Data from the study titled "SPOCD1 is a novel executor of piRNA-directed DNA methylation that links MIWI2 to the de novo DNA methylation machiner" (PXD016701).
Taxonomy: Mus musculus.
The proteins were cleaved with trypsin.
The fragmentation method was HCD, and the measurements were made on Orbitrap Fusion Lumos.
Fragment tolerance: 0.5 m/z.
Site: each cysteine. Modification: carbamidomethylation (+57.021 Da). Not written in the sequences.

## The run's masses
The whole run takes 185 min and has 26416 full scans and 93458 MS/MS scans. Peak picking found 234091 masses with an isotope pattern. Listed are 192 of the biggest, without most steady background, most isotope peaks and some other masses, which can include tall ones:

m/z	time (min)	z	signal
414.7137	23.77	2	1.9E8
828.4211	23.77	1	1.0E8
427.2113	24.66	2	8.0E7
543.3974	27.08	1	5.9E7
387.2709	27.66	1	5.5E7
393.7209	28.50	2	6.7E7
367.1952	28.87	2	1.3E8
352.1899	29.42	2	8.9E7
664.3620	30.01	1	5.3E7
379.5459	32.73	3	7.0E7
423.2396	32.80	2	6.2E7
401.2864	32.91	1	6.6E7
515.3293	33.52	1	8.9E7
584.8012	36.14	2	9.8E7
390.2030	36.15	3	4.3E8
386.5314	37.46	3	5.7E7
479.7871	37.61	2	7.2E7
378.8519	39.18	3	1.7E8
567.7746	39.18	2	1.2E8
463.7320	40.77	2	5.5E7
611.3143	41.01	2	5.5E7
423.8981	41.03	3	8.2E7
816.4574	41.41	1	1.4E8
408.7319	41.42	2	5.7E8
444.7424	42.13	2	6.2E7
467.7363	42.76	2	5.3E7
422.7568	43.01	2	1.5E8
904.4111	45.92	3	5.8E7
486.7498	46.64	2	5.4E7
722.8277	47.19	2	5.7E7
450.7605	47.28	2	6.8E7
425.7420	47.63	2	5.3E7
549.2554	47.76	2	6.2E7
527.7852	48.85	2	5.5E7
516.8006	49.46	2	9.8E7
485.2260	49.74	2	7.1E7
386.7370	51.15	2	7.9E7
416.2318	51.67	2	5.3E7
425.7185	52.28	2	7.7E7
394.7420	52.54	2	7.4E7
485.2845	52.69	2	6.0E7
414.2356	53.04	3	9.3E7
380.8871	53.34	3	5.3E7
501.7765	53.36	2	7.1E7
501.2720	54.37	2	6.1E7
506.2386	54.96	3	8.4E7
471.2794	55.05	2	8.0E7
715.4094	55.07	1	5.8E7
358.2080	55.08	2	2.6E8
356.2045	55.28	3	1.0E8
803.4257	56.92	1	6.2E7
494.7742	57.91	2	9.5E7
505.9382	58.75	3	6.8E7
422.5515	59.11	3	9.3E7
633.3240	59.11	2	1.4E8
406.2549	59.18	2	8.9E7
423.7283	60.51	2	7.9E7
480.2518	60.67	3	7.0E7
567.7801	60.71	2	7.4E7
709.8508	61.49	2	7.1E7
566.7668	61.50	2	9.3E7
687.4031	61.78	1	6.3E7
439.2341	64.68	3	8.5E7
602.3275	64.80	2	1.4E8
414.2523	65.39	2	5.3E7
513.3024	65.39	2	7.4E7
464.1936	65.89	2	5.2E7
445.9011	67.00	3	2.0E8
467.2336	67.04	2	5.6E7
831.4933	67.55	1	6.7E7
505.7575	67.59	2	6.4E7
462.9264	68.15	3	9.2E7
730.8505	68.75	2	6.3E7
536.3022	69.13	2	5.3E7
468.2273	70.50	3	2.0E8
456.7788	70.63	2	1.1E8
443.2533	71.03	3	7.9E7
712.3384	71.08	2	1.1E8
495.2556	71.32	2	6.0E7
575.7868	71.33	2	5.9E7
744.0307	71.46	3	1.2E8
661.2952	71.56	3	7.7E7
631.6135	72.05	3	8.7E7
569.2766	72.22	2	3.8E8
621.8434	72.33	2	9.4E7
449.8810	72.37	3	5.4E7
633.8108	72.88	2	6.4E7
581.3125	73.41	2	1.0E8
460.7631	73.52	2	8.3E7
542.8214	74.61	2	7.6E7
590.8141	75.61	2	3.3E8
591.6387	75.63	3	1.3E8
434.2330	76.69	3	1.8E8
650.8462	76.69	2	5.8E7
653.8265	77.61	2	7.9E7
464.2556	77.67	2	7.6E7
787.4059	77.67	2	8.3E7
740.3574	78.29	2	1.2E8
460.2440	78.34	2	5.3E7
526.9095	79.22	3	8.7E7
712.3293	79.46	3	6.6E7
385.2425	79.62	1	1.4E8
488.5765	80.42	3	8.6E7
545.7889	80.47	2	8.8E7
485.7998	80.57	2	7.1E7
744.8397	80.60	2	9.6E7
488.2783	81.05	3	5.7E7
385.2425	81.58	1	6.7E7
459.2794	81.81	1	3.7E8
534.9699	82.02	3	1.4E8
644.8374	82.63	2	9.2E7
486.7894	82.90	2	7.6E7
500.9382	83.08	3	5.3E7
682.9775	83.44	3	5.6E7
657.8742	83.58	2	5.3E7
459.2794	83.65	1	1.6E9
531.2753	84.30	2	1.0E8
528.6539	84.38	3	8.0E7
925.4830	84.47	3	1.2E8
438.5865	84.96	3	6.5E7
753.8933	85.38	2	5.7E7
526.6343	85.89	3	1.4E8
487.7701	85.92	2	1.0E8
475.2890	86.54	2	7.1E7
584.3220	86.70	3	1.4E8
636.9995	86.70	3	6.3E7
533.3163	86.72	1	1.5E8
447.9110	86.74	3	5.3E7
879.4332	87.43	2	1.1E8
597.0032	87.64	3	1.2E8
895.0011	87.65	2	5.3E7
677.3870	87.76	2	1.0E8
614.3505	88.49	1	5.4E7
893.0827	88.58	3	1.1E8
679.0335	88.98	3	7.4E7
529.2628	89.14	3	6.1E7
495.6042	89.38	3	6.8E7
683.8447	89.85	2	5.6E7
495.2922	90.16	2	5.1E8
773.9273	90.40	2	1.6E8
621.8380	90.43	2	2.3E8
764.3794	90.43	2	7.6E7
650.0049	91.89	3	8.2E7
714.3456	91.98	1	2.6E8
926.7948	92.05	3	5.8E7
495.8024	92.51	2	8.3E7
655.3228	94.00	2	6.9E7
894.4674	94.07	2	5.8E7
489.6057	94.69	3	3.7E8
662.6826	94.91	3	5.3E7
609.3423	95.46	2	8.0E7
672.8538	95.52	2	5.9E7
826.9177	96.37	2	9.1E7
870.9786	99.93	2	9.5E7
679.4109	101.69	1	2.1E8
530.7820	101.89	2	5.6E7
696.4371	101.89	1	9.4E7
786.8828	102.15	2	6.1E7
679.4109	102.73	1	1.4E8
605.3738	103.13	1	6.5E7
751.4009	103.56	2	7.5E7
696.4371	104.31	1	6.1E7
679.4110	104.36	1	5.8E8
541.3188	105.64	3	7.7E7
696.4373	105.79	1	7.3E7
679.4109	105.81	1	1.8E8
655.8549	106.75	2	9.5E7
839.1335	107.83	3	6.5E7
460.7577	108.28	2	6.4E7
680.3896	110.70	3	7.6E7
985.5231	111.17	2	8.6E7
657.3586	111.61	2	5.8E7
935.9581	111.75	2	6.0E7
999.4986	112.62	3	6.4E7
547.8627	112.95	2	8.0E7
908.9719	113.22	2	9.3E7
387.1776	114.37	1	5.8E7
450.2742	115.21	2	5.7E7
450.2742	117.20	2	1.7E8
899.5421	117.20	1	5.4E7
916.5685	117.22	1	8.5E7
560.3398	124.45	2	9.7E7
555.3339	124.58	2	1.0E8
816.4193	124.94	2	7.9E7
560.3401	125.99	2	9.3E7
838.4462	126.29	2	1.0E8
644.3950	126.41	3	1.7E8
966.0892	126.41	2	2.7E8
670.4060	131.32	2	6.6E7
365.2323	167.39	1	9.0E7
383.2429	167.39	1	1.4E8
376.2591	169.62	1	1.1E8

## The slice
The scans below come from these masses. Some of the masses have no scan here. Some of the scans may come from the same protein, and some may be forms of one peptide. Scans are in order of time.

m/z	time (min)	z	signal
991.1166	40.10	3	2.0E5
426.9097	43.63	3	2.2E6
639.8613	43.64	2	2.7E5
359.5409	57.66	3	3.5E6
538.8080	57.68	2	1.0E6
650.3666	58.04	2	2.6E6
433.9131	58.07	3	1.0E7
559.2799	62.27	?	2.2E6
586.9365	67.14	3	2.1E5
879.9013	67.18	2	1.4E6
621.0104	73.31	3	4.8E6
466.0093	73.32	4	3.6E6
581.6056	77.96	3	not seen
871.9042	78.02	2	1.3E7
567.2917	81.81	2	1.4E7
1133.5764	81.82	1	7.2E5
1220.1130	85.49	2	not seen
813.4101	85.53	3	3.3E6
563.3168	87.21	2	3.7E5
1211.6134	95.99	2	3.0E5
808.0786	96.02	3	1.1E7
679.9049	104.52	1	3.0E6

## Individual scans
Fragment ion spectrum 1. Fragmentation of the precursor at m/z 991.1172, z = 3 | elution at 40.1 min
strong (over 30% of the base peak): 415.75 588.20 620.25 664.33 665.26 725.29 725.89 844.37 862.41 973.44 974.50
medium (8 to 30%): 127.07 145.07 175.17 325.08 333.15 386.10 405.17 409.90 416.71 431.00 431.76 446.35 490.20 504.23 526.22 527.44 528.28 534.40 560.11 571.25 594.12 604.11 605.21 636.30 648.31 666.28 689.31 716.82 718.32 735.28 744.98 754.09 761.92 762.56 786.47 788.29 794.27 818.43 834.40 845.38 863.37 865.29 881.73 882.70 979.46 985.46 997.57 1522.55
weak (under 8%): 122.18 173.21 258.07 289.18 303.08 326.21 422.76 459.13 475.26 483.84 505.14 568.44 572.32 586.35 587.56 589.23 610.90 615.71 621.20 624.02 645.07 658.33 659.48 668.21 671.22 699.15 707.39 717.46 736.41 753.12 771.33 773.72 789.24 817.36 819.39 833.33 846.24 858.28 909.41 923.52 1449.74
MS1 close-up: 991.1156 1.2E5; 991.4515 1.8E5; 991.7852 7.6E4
Ions assigned: 175.17 = y1 +R, 303.08 = y2 +Q, 431.00 = y3 +Q, 568.44 = y4 +H, 665.26 = y5 +P, 794.27 = y6 +E, 865.29 = y7 +A, 979.46 = y8 +N, 490.20 = y8^2, 1522.55 = y13, 761.92 = y13^2, 527.44 = b5, 664.33 = b6 +H, 862.41 = b8 +PT, 431.76 = b8^2, 560.11 = b10^2 +PC, 1449.74 = b13 +QSD, 725.29 = b13^2, 817.36 = b15^2 +PS, 881.73 = b16^2 +E, 588.20 = b16^3, 648.31 = y5-NH3, 844.37 = b8-H2O, 923.52 = b17-H2O^2, 636.30 = a6, 834.40 = a8, 333.15 = y5^2 or b6^2, 985.46 = precursor-H2O^3, 666.28 = y5+i, 845.38 = b8-H2O+i, 863.37 = b8+i
Likeliest peptide: RPTTAHPTPCQSDPSETENAEPHQQR
Probability correct: 99%
From: SPOC domain-containing protein 1 (Spocd1, B1ASB6)

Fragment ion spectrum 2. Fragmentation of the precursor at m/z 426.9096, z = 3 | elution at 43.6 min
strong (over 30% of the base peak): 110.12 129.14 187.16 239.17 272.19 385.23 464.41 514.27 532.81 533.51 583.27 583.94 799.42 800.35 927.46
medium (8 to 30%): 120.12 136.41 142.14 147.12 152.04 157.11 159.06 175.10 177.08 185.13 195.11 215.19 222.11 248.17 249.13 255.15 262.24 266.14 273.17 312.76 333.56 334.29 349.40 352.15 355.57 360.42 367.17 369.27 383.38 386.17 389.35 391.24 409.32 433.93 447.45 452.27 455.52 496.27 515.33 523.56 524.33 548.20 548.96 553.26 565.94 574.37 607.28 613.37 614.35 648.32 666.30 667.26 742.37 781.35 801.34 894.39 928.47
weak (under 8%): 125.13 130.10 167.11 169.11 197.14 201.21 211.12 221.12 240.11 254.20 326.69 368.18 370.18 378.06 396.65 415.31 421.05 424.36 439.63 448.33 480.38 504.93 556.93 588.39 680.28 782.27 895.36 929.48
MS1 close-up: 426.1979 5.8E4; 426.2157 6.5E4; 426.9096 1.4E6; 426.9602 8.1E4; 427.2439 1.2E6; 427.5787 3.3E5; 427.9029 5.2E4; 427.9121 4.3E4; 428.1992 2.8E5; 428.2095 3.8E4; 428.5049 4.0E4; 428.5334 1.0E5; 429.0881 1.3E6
Ions assigned: 175.10 = y1 +R, 272.19 = y2 +P, 385.23 = y3 +I, 514.27 = y4 +E, 613.37 = y5 +V, 742.37 = y6 +E, 799.42 = y7 +G, 927.46 = y8 +K, 464.41 = y8^2, 532.81 = y9^2 +H, 583.27 = y10^2 +T, 215.19 = b2 +LT, 352.15 = b3 +H, 480.38 = b4 +K, 666.30 = b6 +GE, 383.38 = b7^2 +V, 894.39 = b8 +E, 553.26 = b10^2 +IP, 157.11 = y1-H2O, 254.20 = y2-H2O, 255.15 = y2-NH3, 496.27 = y4-H2O, 197.14 = b2-H2O, 648.32 = b6-H2O, 187.16 = a2, 452.27 = a4, 110.12 = imm H, 386.17 = y3+i, 515.33 = y4+i, 614.35 = y5+i, 667.26 = b6+i, 800.35 = y7+i, 895.36 = b8+i, 928.47 = y8+i
Likeliest peptide: LTHKGEVEIPR
Probability correct: 99%
From: SPOC domain-containing protein 1 (Spocd1, B1ASB6)

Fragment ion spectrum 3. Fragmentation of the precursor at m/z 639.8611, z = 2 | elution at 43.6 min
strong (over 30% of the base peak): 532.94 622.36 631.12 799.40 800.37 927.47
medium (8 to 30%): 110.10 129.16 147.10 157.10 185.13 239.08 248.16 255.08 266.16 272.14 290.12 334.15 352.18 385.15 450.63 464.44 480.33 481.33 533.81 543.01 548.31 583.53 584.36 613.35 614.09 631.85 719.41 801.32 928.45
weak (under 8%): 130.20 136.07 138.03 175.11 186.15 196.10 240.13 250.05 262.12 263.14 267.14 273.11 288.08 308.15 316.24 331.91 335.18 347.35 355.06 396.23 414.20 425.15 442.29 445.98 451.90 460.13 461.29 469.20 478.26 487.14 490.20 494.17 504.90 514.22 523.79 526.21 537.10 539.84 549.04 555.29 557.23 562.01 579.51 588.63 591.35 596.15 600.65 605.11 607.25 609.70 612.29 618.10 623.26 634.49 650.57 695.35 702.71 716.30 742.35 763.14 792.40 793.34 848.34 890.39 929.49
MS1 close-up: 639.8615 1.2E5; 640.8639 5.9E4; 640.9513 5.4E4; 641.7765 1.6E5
Same neutral mass as scan 2, at another charge and at about the same time. Shared peaks include scan 2's y4, y5, y6, y7, y8, y8^2, y9^2 and y10^2.
Ions assigned: 175.11 = y1 +R, 272.14 = y2 +P, 385.15 = y3 +I, 514.22 = y4 +E, 613.35 = y5 +V, 742.35 = y6 +E, 799.40 = y7 +G, 927.47 = y8 +K, 464.44 = y8^2, 532.94 = y9^2 +H, 583.53 = y10^2 +T, 352.18 = b3 +LTH, 480.33 = b4 +K, 157.10 = y1-H2O, 255.08 = y2-NH3, 334.15 = b3-H2O, 631.12 = precursor-H2O^2, 110.10 = imm H, 800.37 = y7+i, 928.45 = y8+i
Likeliest peptide: LTHKGEVEIPR
Probability correct: 99%
From: SPOC domain-containing protein 1 (Spocd1, B1ASB6)

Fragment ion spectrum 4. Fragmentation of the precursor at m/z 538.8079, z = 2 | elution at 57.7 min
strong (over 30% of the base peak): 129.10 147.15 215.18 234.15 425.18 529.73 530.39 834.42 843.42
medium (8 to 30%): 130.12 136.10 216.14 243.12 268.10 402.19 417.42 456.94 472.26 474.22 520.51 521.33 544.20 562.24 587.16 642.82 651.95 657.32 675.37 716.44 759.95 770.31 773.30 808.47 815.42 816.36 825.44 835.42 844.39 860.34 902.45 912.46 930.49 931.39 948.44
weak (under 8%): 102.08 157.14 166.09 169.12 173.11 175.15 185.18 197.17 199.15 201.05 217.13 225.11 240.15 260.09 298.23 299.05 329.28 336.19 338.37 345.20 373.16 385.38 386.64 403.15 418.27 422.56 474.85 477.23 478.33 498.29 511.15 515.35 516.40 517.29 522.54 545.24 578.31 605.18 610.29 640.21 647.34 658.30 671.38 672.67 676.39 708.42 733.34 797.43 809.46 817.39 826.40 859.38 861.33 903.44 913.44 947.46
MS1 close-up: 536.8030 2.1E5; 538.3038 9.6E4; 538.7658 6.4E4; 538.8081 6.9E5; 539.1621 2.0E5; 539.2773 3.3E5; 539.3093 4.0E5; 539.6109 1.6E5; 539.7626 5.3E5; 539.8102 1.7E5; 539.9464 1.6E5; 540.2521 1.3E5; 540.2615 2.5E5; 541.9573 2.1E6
Ions assigned: 147.15 = y1 +K, 234.15 = y2 +S, 402.19 = y4 +PA, 515.35 = y5 +L, 671.38 = y6 +R, 834.42 = y7 +Y, 947.46 = y8 +L, 474.22 = y8^2, 243.12 = b2 +EL, 562.24 = b4 +YR, 675.37 = b5 +L, 843.42 = b7 +PA, 930.49 = b8 +S, 129.10 = y1-H2O, 498.29 = y5-NH3, 225.11 = b2-H2O, 544.20 = b4-H2O, 657.32 = b5-H2O, 825.44 = b7-H2O, 912.46 = b8-H2O, 102.08 = a1, 215.18 = a2, 647.34 = a5, 815.42 = a7, 902.45 = a8, 529.73 = precursor-H2O^2, 136.10 = imm Y, 403.15 = y4+i, 676.39 = b5+i, 835.42 = y7+i, 844.39 = b7+i, 931.39 = b8+i
Likeliest peptide: ELYRLPASK
Probability correct: 99%
From: SPOC domain-containing protein 1 (Spocd1, B1ASB6)

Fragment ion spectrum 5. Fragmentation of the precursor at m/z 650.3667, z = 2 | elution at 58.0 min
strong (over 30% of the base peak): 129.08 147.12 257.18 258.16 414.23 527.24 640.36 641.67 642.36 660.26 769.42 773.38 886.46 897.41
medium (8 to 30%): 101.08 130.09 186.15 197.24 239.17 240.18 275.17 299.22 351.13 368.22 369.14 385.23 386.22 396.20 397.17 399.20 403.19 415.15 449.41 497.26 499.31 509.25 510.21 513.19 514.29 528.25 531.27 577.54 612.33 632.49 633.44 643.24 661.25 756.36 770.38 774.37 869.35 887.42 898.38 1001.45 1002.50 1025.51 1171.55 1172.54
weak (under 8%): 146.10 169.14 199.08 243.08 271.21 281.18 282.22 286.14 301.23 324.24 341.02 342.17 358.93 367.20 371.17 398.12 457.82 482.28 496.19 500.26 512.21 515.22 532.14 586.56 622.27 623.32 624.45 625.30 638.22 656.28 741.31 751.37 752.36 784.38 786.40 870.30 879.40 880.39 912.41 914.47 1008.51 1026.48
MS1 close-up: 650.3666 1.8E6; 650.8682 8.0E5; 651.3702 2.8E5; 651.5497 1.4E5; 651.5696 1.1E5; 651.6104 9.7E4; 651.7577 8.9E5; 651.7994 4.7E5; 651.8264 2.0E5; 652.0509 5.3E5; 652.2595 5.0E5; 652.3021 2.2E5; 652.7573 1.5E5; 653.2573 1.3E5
Ions assigned: 147.12 = y1 +K, 275.17 = y2 +Q, 403.19 = y3 +Q, 531.27 = y4 +Q, 660.26 = y5 +E, 773.38 = y6 +I, 886.46 = y7 +I, 1001.45 = y8 +D, 1171.55 = y10 +GL, 186.15 = b2 +KG, 299.22 = b3 +L, 414.23 = b4 +D, 527.24 = b5 +I, 640.36 = b6 +I, 769.42 = b7 +E, 897.41 = b8 +Q, 449.41 = b8^2, 1025.51 = b9 +Q, 129.08 = y1-H2O, 257.18 = y2-H2O, 258.16 = y2-NH3, 514.29 = y4-NH3, 756.36 = y6-NH3, 169.14 = b2-NH3, 281.18 = b3-H2O, 396.20 = b4-H2O, 509.25 = b5-H2O, 622.27 = b6-H2O, 623.32 = b6-NH3, 751.37 = b7-H2O, 879.40 = b8-H2O, 880.39 = b8-NH3, 1008.51 = b9-NH3, 101.08 = a1, 271.21 = a3, 499.31 = a5, 612.33 = a6, 385.23 = y3-H2O or b7^2, 386.22 = a4 or y3-NH3, 513.19 = y4-H2O or b9^2, 641.67 = precursor-H2O^2, 415.15 = b4+i, 515.22 = y4-NH3+i, 528.25 = b5+i, 532.14 = y4+i, 661.25 = y5+i, 770.38 = b7+i, 774.37 = y6+i, 887.42 = y7+i, 898.38 = b8+i, 1002.50 = y8+i, 1026.48 = b9+i, 1172.54 = y10+i
Likeliest peptide: KGLDIIEQQQK
Probability correct: 99%
From: SPOC domain-containing protein 1 (Spocd1, B1ASB6)

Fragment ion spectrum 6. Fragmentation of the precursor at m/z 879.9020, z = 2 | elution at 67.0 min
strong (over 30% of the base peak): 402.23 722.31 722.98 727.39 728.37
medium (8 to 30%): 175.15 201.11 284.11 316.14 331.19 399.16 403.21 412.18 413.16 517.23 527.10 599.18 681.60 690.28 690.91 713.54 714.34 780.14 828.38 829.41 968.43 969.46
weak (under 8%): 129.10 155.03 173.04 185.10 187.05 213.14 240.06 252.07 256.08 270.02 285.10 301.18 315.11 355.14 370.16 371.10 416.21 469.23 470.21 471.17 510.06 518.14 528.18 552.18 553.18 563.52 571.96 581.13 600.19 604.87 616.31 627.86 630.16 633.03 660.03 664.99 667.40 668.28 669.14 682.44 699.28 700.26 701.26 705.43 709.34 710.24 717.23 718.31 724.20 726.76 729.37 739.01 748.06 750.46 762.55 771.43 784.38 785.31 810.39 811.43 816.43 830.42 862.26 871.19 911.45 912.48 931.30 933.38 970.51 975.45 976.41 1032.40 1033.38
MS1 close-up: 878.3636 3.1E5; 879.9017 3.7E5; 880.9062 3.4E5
Ions assigned: 175.15 = y1 +R, 331.19 = y3 +GV, 402.23 = y4 +A, 517.23 = y5 +D, 727.39 = y7 +PL, 828.38 = y8 +T, 975.45 = y9 +M(ox), 722.31 = y14^2, 780.14 = y15^2 +D, 201.11 = b2 +AE, 316.14 = b3 +D, 413.16 = b4 +P, 470.21 = b5 +G, 599.18 = b6 +E, 784.38 = b8 +QG, 931.30 = b9 +M(ox), 1032.40 = b10 +T, 810.39 = y8-H2O, 811.43 = y8-NH3, 713.54 = y14-H2O^2, 710.24 = b7-NH3, 173.04 = a2, 699.28 = a7, 403.21 = y4+i, 518.14 = y5+i, 600.19 = b6+i, 728.37 = y7+i, 785.31 = b8+i, 829.41 = y8+i, 976.41 = y9+i
Likeliest peptide: AEDPGEQGM(ox)TPLDAGVR
Probability correct: 99%
From: SPOC domain-containing protein 1 (Spocd1, B1ASB6)

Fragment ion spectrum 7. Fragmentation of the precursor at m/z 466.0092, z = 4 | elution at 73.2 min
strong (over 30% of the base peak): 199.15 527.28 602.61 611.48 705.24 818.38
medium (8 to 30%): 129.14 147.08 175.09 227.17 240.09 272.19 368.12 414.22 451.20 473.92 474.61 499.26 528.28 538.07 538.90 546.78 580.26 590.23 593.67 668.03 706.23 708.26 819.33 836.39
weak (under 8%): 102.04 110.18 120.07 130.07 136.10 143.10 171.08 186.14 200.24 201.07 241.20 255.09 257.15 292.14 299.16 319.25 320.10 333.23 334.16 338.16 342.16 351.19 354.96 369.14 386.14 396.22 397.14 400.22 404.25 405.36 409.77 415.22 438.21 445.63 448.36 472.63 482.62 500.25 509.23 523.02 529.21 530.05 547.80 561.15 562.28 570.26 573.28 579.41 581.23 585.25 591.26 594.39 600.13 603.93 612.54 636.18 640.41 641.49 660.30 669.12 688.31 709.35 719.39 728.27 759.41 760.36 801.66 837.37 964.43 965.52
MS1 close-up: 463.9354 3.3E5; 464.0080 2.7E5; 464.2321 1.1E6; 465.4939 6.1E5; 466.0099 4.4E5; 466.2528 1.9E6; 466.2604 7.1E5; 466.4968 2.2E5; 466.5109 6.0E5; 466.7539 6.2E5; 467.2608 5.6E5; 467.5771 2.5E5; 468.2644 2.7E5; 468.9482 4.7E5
Against scan 5, the neutral mass is about 561.29 Da heavier. Recurring here: scan 5's b2, b3, b4, b5 and b6. Moved by the same mass: scan 5's y1 to 708.26 (y5 here), y2 to 836.39 (y6 here), y3 to 964.43 (y7 here).
Ions assigned: 175.09 = y1 +R, 338.16 = y2 +Y, 451.20 = y3 +L, 580.26 = y4 +E, 708.26 = y5 +K, 836.39 = y6 +Q, 964.43 = y7 +Q, 546.78 = y8^2 +Q, 611.48 = y9^2 +E, 668.03 = y10^2 +I, 186.14 = b2 +KG, 299.16 = b3 +L, 414.22 = b4 +D, 527.28 = b5 +I, 640.41 = b6 +I, 562.28 = y4-H2O, 818.38 = y6-H2O, 473.92 = y7-H2O^2, 396.22 = b4-H2O, 509.23 = b5-H2O, 499.26 = a5, 136.10 = imm Y, 415.22 = b4+i, 528.28 = b5+i, 581.23 = y4+i, 709.35 = y5+i, 819.33 = y6-H2O+i, 837.37 = y6+i, 965.52 = y7+i
Likeliest peptide: KGLDIIEQQQKELYR
Probability correct: 99%
From: SPOC domain-containing protein 1 (Spocd1, B1ASB6)

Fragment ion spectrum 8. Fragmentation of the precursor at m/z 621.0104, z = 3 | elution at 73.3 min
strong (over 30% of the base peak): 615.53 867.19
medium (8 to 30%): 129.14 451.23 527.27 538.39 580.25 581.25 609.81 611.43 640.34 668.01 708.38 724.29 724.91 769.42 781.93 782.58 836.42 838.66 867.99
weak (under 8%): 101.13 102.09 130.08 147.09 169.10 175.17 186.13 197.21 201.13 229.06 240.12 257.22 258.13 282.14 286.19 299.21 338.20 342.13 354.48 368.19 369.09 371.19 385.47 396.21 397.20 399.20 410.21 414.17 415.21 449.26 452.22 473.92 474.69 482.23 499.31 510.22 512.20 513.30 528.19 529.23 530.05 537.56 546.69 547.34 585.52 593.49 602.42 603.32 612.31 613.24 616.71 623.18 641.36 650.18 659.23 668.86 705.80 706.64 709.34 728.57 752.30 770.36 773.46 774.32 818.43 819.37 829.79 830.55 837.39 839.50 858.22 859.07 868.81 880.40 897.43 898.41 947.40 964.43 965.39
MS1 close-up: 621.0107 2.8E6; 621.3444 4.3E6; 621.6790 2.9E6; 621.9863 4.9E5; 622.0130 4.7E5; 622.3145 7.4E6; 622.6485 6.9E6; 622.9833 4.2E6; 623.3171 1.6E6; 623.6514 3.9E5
Same neutral mass as scan 7, at another charge and at about the same time. Recurring here: that scan's y2, y3, y4, y5, y6, y7, y9^2 and y10^2.
Ions assigned: 175.17 = y1 +R, 338.20 = y2 +Y, 451.23 = y3 +L, 580.25 = y4 +E, 708.38 = y5 +K, 836.42 = y6 +Q, 964.43 = y7 +Q, 611.43 = y9^2 +EQ, 668.01 = y10^2 +I, 724.29 = y11^2 +I, 781.93 = y12^2 +D, 838.66 = y13^2 +L, 867.19 = y14^2 +G, 186.13 = b2 +KG, 299.21 = b3 +L, 414.17 = b4 +D, 527.27 = b5 +I, 640.34 = b6 +I, 769.42 = b7 +E, 897.43 = b8 +Q, 449.26 = b8^2, 818.43 = y6-H2O, 169.10 = b2-NH3, 396.21 = b4-H2O, 397.20 = b4-NH3, 510.22 = b5-NH3, 415.21 = b4+i, 452.22 = y3+i, 528.19 = b5+i, 581.25 = y4+i, 709.34 = y5+i, 770.36 = b7+i, 837.39 = y6+i, 898.41 = b8+i, 965.39 = y7+i
Likeliest peptide: KGLDIIEQQQKELYR
Probability correct: 99%
From: SPOC domain-containing protein 1 (Spocd1, B1ASB6)

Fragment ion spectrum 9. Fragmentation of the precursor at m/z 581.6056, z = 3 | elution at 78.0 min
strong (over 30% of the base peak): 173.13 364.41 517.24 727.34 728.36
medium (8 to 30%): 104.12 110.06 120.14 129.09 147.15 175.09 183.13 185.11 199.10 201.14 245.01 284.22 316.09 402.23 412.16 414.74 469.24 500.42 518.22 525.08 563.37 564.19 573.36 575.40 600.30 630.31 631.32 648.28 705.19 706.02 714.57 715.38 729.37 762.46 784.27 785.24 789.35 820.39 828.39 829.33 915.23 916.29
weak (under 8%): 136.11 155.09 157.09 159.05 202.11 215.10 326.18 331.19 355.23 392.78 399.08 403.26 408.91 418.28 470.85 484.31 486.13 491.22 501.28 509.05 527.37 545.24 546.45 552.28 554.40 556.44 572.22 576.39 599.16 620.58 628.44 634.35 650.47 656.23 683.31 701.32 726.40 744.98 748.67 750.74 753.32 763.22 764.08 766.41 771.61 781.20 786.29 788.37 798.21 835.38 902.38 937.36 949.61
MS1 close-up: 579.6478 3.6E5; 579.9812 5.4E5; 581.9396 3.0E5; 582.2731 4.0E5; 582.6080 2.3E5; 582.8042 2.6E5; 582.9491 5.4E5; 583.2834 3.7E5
Against scan 6, this peptide measures about 15.99 Da lighter. The peaks in common include scan 6's b6, b8, y1, y3, y4, y5, y7 and y8. Moved by the same mass, divided by the ion's charge: scan 6's b9 to 915.23, y14^2 to 714.57.
Ions assigned: 175.09 = y1 +R, 331.19 = y3 +GV, 402.23 = y4 +A, 517.24 = y5 +D, 630.31 = y6 +L, 727.34 = y7 +P, 828.39 = y8 +T, 414.74 = y8^2, 714.57 = y14^2, 201.14 = b2 +AE, 316.09 = b3 +D, 599.16 = b6 +PGE, 784.27 = b8 +QG, 915.23 = b9 +M, 183.13 = b2-H2O, 173.13 = a2, 364.41 = y7^2 or b7^2, 104.12 = imm M, 403.26 = y4+i, 518.22 = y5+i, 728.36 = y7+i, 785.24 = b8+i, 829.33 = y8+i
Likeliest peptide: AEDPGEQGMTPLDAGVR
Probability correct: 99%
From: SPOC domain-containing protein 1 (Spocd1, B1ASB6)

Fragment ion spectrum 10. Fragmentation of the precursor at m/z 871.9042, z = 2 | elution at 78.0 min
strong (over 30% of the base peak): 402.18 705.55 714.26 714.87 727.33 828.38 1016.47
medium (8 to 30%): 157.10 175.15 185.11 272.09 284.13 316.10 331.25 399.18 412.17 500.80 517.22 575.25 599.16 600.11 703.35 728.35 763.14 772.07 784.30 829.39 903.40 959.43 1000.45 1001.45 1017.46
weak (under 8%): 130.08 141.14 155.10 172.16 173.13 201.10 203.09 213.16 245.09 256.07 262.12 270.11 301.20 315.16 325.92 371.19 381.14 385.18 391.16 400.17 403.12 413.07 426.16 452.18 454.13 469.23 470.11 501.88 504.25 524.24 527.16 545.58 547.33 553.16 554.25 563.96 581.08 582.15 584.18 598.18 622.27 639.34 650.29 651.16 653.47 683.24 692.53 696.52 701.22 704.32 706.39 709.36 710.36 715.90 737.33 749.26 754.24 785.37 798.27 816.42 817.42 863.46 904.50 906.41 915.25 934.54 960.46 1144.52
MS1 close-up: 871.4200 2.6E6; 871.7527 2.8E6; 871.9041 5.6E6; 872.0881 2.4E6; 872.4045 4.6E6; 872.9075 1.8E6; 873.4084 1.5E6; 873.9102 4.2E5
Same neutral mass as scan 9, at another charge and at about the same time. The peaks in common include scan 9's b9, y1, y3, y4, y5, y7, y8 and y14^2.
Ions assigned: 175.15 = y1 +R, 331.25 = y3 +GV, 402.18 = y4 +A, 517.22 = y5 +D, 727.33 = y7 +PL, 828.38 = y8 +T, 959.43 = y9 +M, 1016.47 = y10 +G, 1144.52 = y11 +Q, 714.26 = y14^2 +PGE, 772.07 = y15^2 +D, 201.10 = b2 +AE, 316.10 = b3 +D, 599.16 = b6 +PGE, 784.30 = b8 +QG, 915.25 = b9 +M, 157.10 = y1-H2O, 452.18 = b5-H2O, 581.08 = b6-H2O, 173.13 = a2, 403.12 = y4+i, 728.35 = y7+i, 785.37 = b8+i, 829.39 = y8+i, 960.46 = y9+i, 1017.46 = y10+i
Likeliest peptide: AEDPGEQGMTPLDAGVR
Probability correct: 99%
From: SPOC domain-containing protein 1 (Spocd1, B1ASB6)

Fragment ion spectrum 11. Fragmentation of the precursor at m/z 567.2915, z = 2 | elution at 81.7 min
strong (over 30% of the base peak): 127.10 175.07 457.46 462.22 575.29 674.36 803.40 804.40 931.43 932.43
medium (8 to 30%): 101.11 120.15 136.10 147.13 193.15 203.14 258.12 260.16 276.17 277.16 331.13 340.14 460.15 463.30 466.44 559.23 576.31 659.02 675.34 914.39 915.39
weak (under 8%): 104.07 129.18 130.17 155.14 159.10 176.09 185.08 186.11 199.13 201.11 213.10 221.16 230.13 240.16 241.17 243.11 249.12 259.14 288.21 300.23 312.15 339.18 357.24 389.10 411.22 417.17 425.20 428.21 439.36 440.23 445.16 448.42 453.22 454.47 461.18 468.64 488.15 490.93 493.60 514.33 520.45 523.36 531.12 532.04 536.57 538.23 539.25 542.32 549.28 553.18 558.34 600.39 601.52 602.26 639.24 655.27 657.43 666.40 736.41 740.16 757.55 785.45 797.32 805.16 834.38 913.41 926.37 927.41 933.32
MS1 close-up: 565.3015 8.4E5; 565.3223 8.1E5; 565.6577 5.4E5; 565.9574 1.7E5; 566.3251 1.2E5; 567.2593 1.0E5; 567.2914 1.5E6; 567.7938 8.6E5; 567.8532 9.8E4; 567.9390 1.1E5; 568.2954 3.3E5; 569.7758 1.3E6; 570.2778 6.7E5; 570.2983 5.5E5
Ions assigned: 276.17 = y2 +TR, 462.22 = y3 +W, 575.29 = y4 +L, 674.36 = y5 +V, 803.40 = y6 +E, 931.43 = y7 +Q, 466.44 = y7^2, 203.14 = b2 +AM, 331.13 = b3 +Q, 460.15 = b4 +E, 559.23 = b5 +V, 258.12 = y2-H2O, 445.16 = y3-NH3, 785.45 = y6-H2O, 913.41 = y7-H2O, 914.39 = y7-NH3, 185.08 = b2-H2O, 655.27 = b6-NH3, 175.07 = y1 or a2, 104.07 = imm M, 159.10 = imm W, 461.18 = b4+i, 463.30 = y3+i, 576.31 = y4+i, 675.34 = y5+i, 804.40 = y6+i, 915.39 = y7-NH3+i, 932.43 = y7+i
Likeliest peptide: AMQEVLWTR
Probability correct: 99%
From: SPOC domain-containing protein 1 (Spocd1, B1ASB6)

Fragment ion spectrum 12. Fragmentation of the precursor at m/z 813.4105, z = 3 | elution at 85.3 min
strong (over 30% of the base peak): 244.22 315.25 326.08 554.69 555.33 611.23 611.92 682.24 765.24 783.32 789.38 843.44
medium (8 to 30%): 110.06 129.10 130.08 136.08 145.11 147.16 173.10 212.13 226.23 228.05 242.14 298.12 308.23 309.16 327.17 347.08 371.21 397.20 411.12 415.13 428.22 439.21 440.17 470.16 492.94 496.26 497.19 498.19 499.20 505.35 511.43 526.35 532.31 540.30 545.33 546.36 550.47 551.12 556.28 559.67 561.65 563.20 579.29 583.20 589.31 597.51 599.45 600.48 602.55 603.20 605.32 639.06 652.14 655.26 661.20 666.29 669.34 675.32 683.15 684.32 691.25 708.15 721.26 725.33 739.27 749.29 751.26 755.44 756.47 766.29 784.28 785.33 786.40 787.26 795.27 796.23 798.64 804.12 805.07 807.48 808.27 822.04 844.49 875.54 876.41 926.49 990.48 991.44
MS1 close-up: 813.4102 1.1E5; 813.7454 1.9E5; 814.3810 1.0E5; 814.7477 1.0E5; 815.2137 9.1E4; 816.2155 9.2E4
Ions assigned: 147.16 = y1 +K, 244.22 = y2 +P, 315.25 = y3 +A, 428.22 = y4 +L, 556.28 = y5 +Q, 669.34 = y6 +I, 756.47 = y7 +S, 843.44 = y8 +S, 990.48 = y9 +M(ox), 308.23 = b3 +VAH, 583.20 = b5 +CD, 682.24 = b6 +V, 783.32 = b7 +T, 554.69 = b10^2 +PNN, 611.23 = b11^2 +L, 798.64 = b14^2 +VQM(ox), 129.10 = y1-H2O, 298.12 = y3-NH3, 765.24 = b7-H2O, 789.38 = b14-H2O^2, 110.06 = imm H, 766.29 = b7-H2O+i, 784.28 = b7+i, 844.49 = y8+i, 991.44 = y9+i
Likeliest peptide: VAHCDVTPNNLVQM(ox)SSIQLAPK
Probability correct: 99%
From: SPOC domain-containing protein 1 (Spocd1, B1ASB6)

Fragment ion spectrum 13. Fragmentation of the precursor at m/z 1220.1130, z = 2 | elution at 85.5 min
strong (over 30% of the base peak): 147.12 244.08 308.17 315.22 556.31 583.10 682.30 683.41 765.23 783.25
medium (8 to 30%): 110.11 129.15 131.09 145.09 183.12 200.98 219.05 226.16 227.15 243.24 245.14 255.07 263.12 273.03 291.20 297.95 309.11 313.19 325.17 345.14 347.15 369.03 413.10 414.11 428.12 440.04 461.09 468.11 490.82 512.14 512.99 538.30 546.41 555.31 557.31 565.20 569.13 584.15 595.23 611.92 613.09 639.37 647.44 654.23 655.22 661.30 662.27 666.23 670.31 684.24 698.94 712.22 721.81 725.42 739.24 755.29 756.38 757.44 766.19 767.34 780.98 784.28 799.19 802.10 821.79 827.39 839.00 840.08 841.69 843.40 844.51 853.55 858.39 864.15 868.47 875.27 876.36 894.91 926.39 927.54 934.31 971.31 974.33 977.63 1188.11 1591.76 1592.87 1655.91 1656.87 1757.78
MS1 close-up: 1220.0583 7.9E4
Ions assigned: 147.12 = y1 +K, 244.08 = y2 +P, 315.22 = y3 +A, 428.12 = y4 +L, 556.31 = y5 +Q, 756.38 = y7 +SI, 843.40 = y8 +S, 1757.78 = y16, 308.17 = b3 +VAH, 468.11 = b4 +C, 583.10 = b5 +D, 682.30 = b6 +V, 783.25 = b7 +T, 538.30 = y5-H2O, 565.20 = b5-H2O, 765.23 = b7-H2O, 654.23 = a6, 755.29 = a7, 110.11 = imm H, 557.31 = y5+i, 584.15 = b5+i, 683.41 = b6+i, 766.19 = b7-H2O+i, 784.28 = b7+i, 844.51 = y8+i
Likeliest peptide: VAHCDVTPNN(deam)LVQM(ox)SSIQLAPK
Probability correct: 35%
Other possibilities: VAHCDVTPN(deam)NLVQM(ox)SSIQLAPK (confidence 30%); VAHCDVTPNNLVQM(ox)SSIQLAPK via the M+1 peak (confidence 20%)
Either deamidation, or the instrument picked a heavier isotope.
From: SPOC domain-containing protein 1 (Spocd1, B1ASB6)

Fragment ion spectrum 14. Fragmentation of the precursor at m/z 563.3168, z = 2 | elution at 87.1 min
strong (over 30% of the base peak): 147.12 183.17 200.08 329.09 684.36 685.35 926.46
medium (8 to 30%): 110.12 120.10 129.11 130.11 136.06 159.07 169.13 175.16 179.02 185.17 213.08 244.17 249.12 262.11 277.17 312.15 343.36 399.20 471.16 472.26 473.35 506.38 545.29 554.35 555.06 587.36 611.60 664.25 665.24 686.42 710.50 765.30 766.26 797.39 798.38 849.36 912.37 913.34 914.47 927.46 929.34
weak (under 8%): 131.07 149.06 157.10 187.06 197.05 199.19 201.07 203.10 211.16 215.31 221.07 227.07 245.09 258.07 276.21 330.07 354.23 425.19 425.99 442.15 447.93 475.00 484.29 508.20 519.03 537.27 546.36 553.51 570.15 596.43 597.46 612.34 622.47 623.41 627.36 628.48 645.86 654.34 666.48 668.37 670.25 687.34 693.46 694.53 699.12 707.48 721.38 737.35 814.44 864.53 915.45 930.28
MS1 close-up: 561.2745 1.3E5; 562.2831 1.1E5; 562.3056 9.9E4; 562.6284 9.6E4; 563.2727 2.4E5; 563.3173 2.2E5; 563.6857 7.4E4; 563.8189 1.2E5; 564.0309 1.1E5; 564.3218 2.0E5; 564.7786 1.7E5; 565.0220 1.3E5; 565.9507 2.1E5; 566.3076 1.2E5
Ions assigned: 175.16 = y1 +R, 472.26 = y4 +LAL, 587.36 = y5 +D, 684.36 = y6 +P, 797.39 = y7 +L, 399.20 = y7^2, 926.46 = y8 +E, 200.08 = b2 +AQ, 329.09 = b3 +E, 442.15 = b4 +L, 654.34 = b6 +PD, 157.10 = y1-H2O, 312.15 = b3-NH3, 425.19 = b4-NH3, 554.35 = precursor-H2O^2, 685.35 = y6+i, 798.38 = y7+i, 927.46 = y8+i
Likeliest peptide: AQELPDLALR
Probability correct: 99%
From: SPOC domain-containing protein 1 (Spocd1, B1ASB6)

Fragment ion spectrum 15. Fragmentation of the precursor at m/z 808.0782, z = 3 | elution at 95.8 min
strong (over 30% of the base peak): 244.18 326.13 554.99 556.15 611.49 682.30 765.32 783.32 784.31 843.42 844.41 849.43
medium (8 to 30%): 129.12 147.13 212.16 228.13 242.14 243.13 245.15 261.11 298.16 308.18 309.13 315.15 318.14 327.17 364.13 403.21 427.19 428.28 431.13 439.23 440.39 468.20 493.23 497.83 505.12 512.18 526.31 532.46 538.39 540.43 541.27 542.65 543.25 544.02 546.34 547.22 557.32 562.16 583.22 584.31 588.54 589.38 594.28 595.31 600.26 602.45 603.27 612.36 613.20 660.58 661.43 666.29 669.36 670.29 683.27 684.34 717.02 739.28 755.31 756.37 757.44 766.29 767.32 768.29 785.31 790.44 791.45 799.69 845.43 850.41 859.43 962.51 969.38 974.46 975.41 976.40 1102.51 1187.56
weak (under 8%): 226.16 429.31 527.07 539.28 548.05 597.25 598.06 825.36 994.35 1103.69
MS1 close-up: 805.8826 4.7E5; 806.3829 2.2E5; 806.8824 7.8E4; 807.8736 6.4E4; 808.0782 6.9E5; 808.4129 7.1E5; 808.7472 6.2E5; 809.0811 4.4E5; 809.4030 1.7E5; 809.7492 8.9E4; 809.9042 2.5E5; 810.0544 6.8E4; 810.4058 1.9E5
Compared with scan 12, the neutral mass is about 16.00 Da lighter. The peaks in common include that scan's b11^2, y1, y2, y3, y4, y6, y7 and y8. Shifted by that mass, divided by the ion's charge: that scan's b14^2 to 790.44, y9 to 974.46.
Ions assigned: 147.13 = y1 +K, 244.18 = y2 +P, 315.15 = y3 +A, 428.28 = y4 +L, 669.36 = y6 +IQ, 756.37 = y7 +S, 843.42 = y8 +S, 974.46 = y9 +M, 1102.51 = y10 +Q, 308.18 = b3 +VAH, 468.20 = b4 +C, 583.22 = b5 +D, 682.30 = b6 +V, 783.32 = b7 +T, 994.35 = b9 +PN, 497.83 = b9^2, 554.99 = b10^2 +N, 611.49 = b11^2 +L, 790.44 = b14^2 +VQM, 226.16 = y2-H2O, 298.16 = y3-NH3, 765.32 = b7-H2O, 755.31 = a7, 683.27 = b6+i, 757.44 = y7+i, 784.31 = b7+i, 1103.69 = y10+i
Likeliest peptide: VAHCDVTPNNLVQMSSIQLAPK
Probability correct: 99%
From: SPOC domain-containing protein 1 (Spocd1, B1ASB6)

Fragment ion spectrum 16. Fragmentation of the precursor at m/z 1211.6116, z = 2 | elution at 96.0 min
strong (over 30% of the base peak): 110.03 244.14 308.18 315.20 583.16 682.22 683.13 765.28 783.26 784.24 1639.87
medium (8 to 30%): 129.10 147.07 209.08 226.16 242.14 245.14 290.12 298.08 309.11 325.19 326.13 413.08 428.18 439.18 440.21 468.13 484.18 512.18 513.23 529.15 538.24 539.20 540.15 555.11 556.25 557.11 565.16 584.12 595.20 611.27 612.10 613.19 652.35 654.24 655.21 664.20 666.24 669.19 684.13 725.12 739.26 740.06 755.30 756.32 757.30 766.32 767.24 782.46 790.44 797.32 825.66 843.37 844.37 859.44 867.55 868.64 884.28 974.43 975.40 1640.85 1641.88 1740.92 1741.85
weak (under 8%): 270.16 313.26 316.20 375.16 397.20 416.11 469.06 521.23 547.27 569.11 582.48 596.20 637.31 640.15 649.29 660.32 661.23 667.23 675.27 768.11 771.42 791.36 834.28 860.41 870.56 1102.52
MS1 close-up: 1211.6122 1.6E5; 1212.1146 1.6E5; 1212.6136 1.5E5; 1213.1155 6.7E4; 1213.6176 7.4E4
The same neutral mass as scan 15, in a different charge state and at about the same time. The peaks in common include that scan's y1, y2, y3, y4, y7, y8, y9 and y10.
Ions assigned: 147.07 = y1 +K, 244.14 = y2 +P, 315.20 = y3 +A, 428.18 = y4 +L, 556.25 = y5 +Q, 756.32 = y7 +SI, 843.37 = y8 +S, 974.43 = y9 +M, 1102.52 = y10 +Q, 1639.87 = y15, 1740.92 = y16 +T, 308.18 = b3 +VAH, 468.13 = b4 +C, 583.16 = b5 +D, 682.22 = b6 +V, 783.26 = b7 +T, 611.27 = b11^2, 790.44 = b14^2 +VQM, 129.10 = y1-H2O, 226.16 = y2-H2O, 298.08 = y3-NH3, 538.24 = y5-H2O, 539.20 = y5-NH3, 652.35 = y6-NH3, 290.12 = b3-H2O, 565.16 = b5-H2O, 664.20 = b6-H2O, 765.28 = b7-H2O, 440.21 = a4, 555.11 = a5, 654.24 = a6, 755.30 = a7, 110.03 = imm H, 469.06 = b4+i, 540.15 = y5-NH3+i, 557.11 = y5+i, 584.12 = b5+i, 683.13 = b6+i, 757.30 = y7+i, 766.32 = b7-H2O+i, 784.24 = b7+i, 844.37 = y8+i, 1640.85 = y15+i, 1741.85 = y16+i
Likeliest peptide: VAHCDVTPNNLVQMSSIQLAPK
Probability correct: 99%
From: SPOC domain-containing protein 1 (Spocd1, B1ASB6)

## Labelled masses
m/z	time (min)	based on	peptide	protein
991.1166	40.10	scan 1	RPTTAHPTPCQSDPSETENAEPHQQR	Spocd1
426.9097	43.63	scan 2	LTHKGEVEIPR	Spocd1
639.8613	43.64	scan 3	LTHKGEVEIPR	Spocd1
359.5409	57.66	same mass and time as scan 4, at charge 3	ELYRLPASK	Spocd1
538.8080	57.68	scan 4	ELYRLPASK	Spocd1
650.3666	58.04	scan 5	KGLDIIEQQQK	Spocd1
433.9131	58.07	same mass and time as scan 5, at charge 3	KGLDIIEQQQK	Spocd1
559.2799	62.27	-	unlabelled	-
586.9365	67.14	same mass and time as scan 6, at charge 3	AEDPGEQGM(ox)TPLDAGVR	Spocd1
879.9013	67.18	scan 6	AEDPGEQGM(ox)TPLDAGVR	Spocd1
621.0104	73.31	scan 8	KGLDIIEQQQKELYR	Spocd1
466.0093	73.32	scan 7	KGLDIIEQQQKELYR	Spocd1
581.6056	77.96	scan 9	AEDPGEQGMTPLDAGVR	Spocd1
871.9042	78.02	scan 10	AEDPGEQGMTPLDAGVR	Spocd1
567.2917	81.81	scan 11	AMQEVLWTR	Spocd1
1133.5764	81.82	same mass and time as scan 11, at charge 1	AMQEVLWTR	Spocd1
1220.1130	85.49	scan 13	VAHCDVTPNN(deam)LVQM(ox)SSIQLAPK (uncertain)	Spocd1
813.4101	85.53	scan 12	VAHCDVTPNNLVQM(ox)SSIQLAPK	Spocd1
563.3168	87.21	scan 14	AQELPDLALR	Spocd1
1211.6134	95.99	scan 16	VAHCDVTPNNLVQMSSIQLAPK	Spocd1
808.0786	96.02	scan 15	VAHCDVTPNNLVQMSSIQLAPK	Spocd1
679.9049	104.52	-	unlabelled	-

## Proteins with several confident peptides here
- Scans 1, 2, 3, 4, 5, 6, 7, 8, 9, 10, 11, 12, 13, 14, 15 and 16: 9 peptides of SPOC domain-containing protein 1 (Spocd1, B1ASB6). These scans cover residues 369-411, 417-435, 484-505 and 517-547 of its 1015 residues.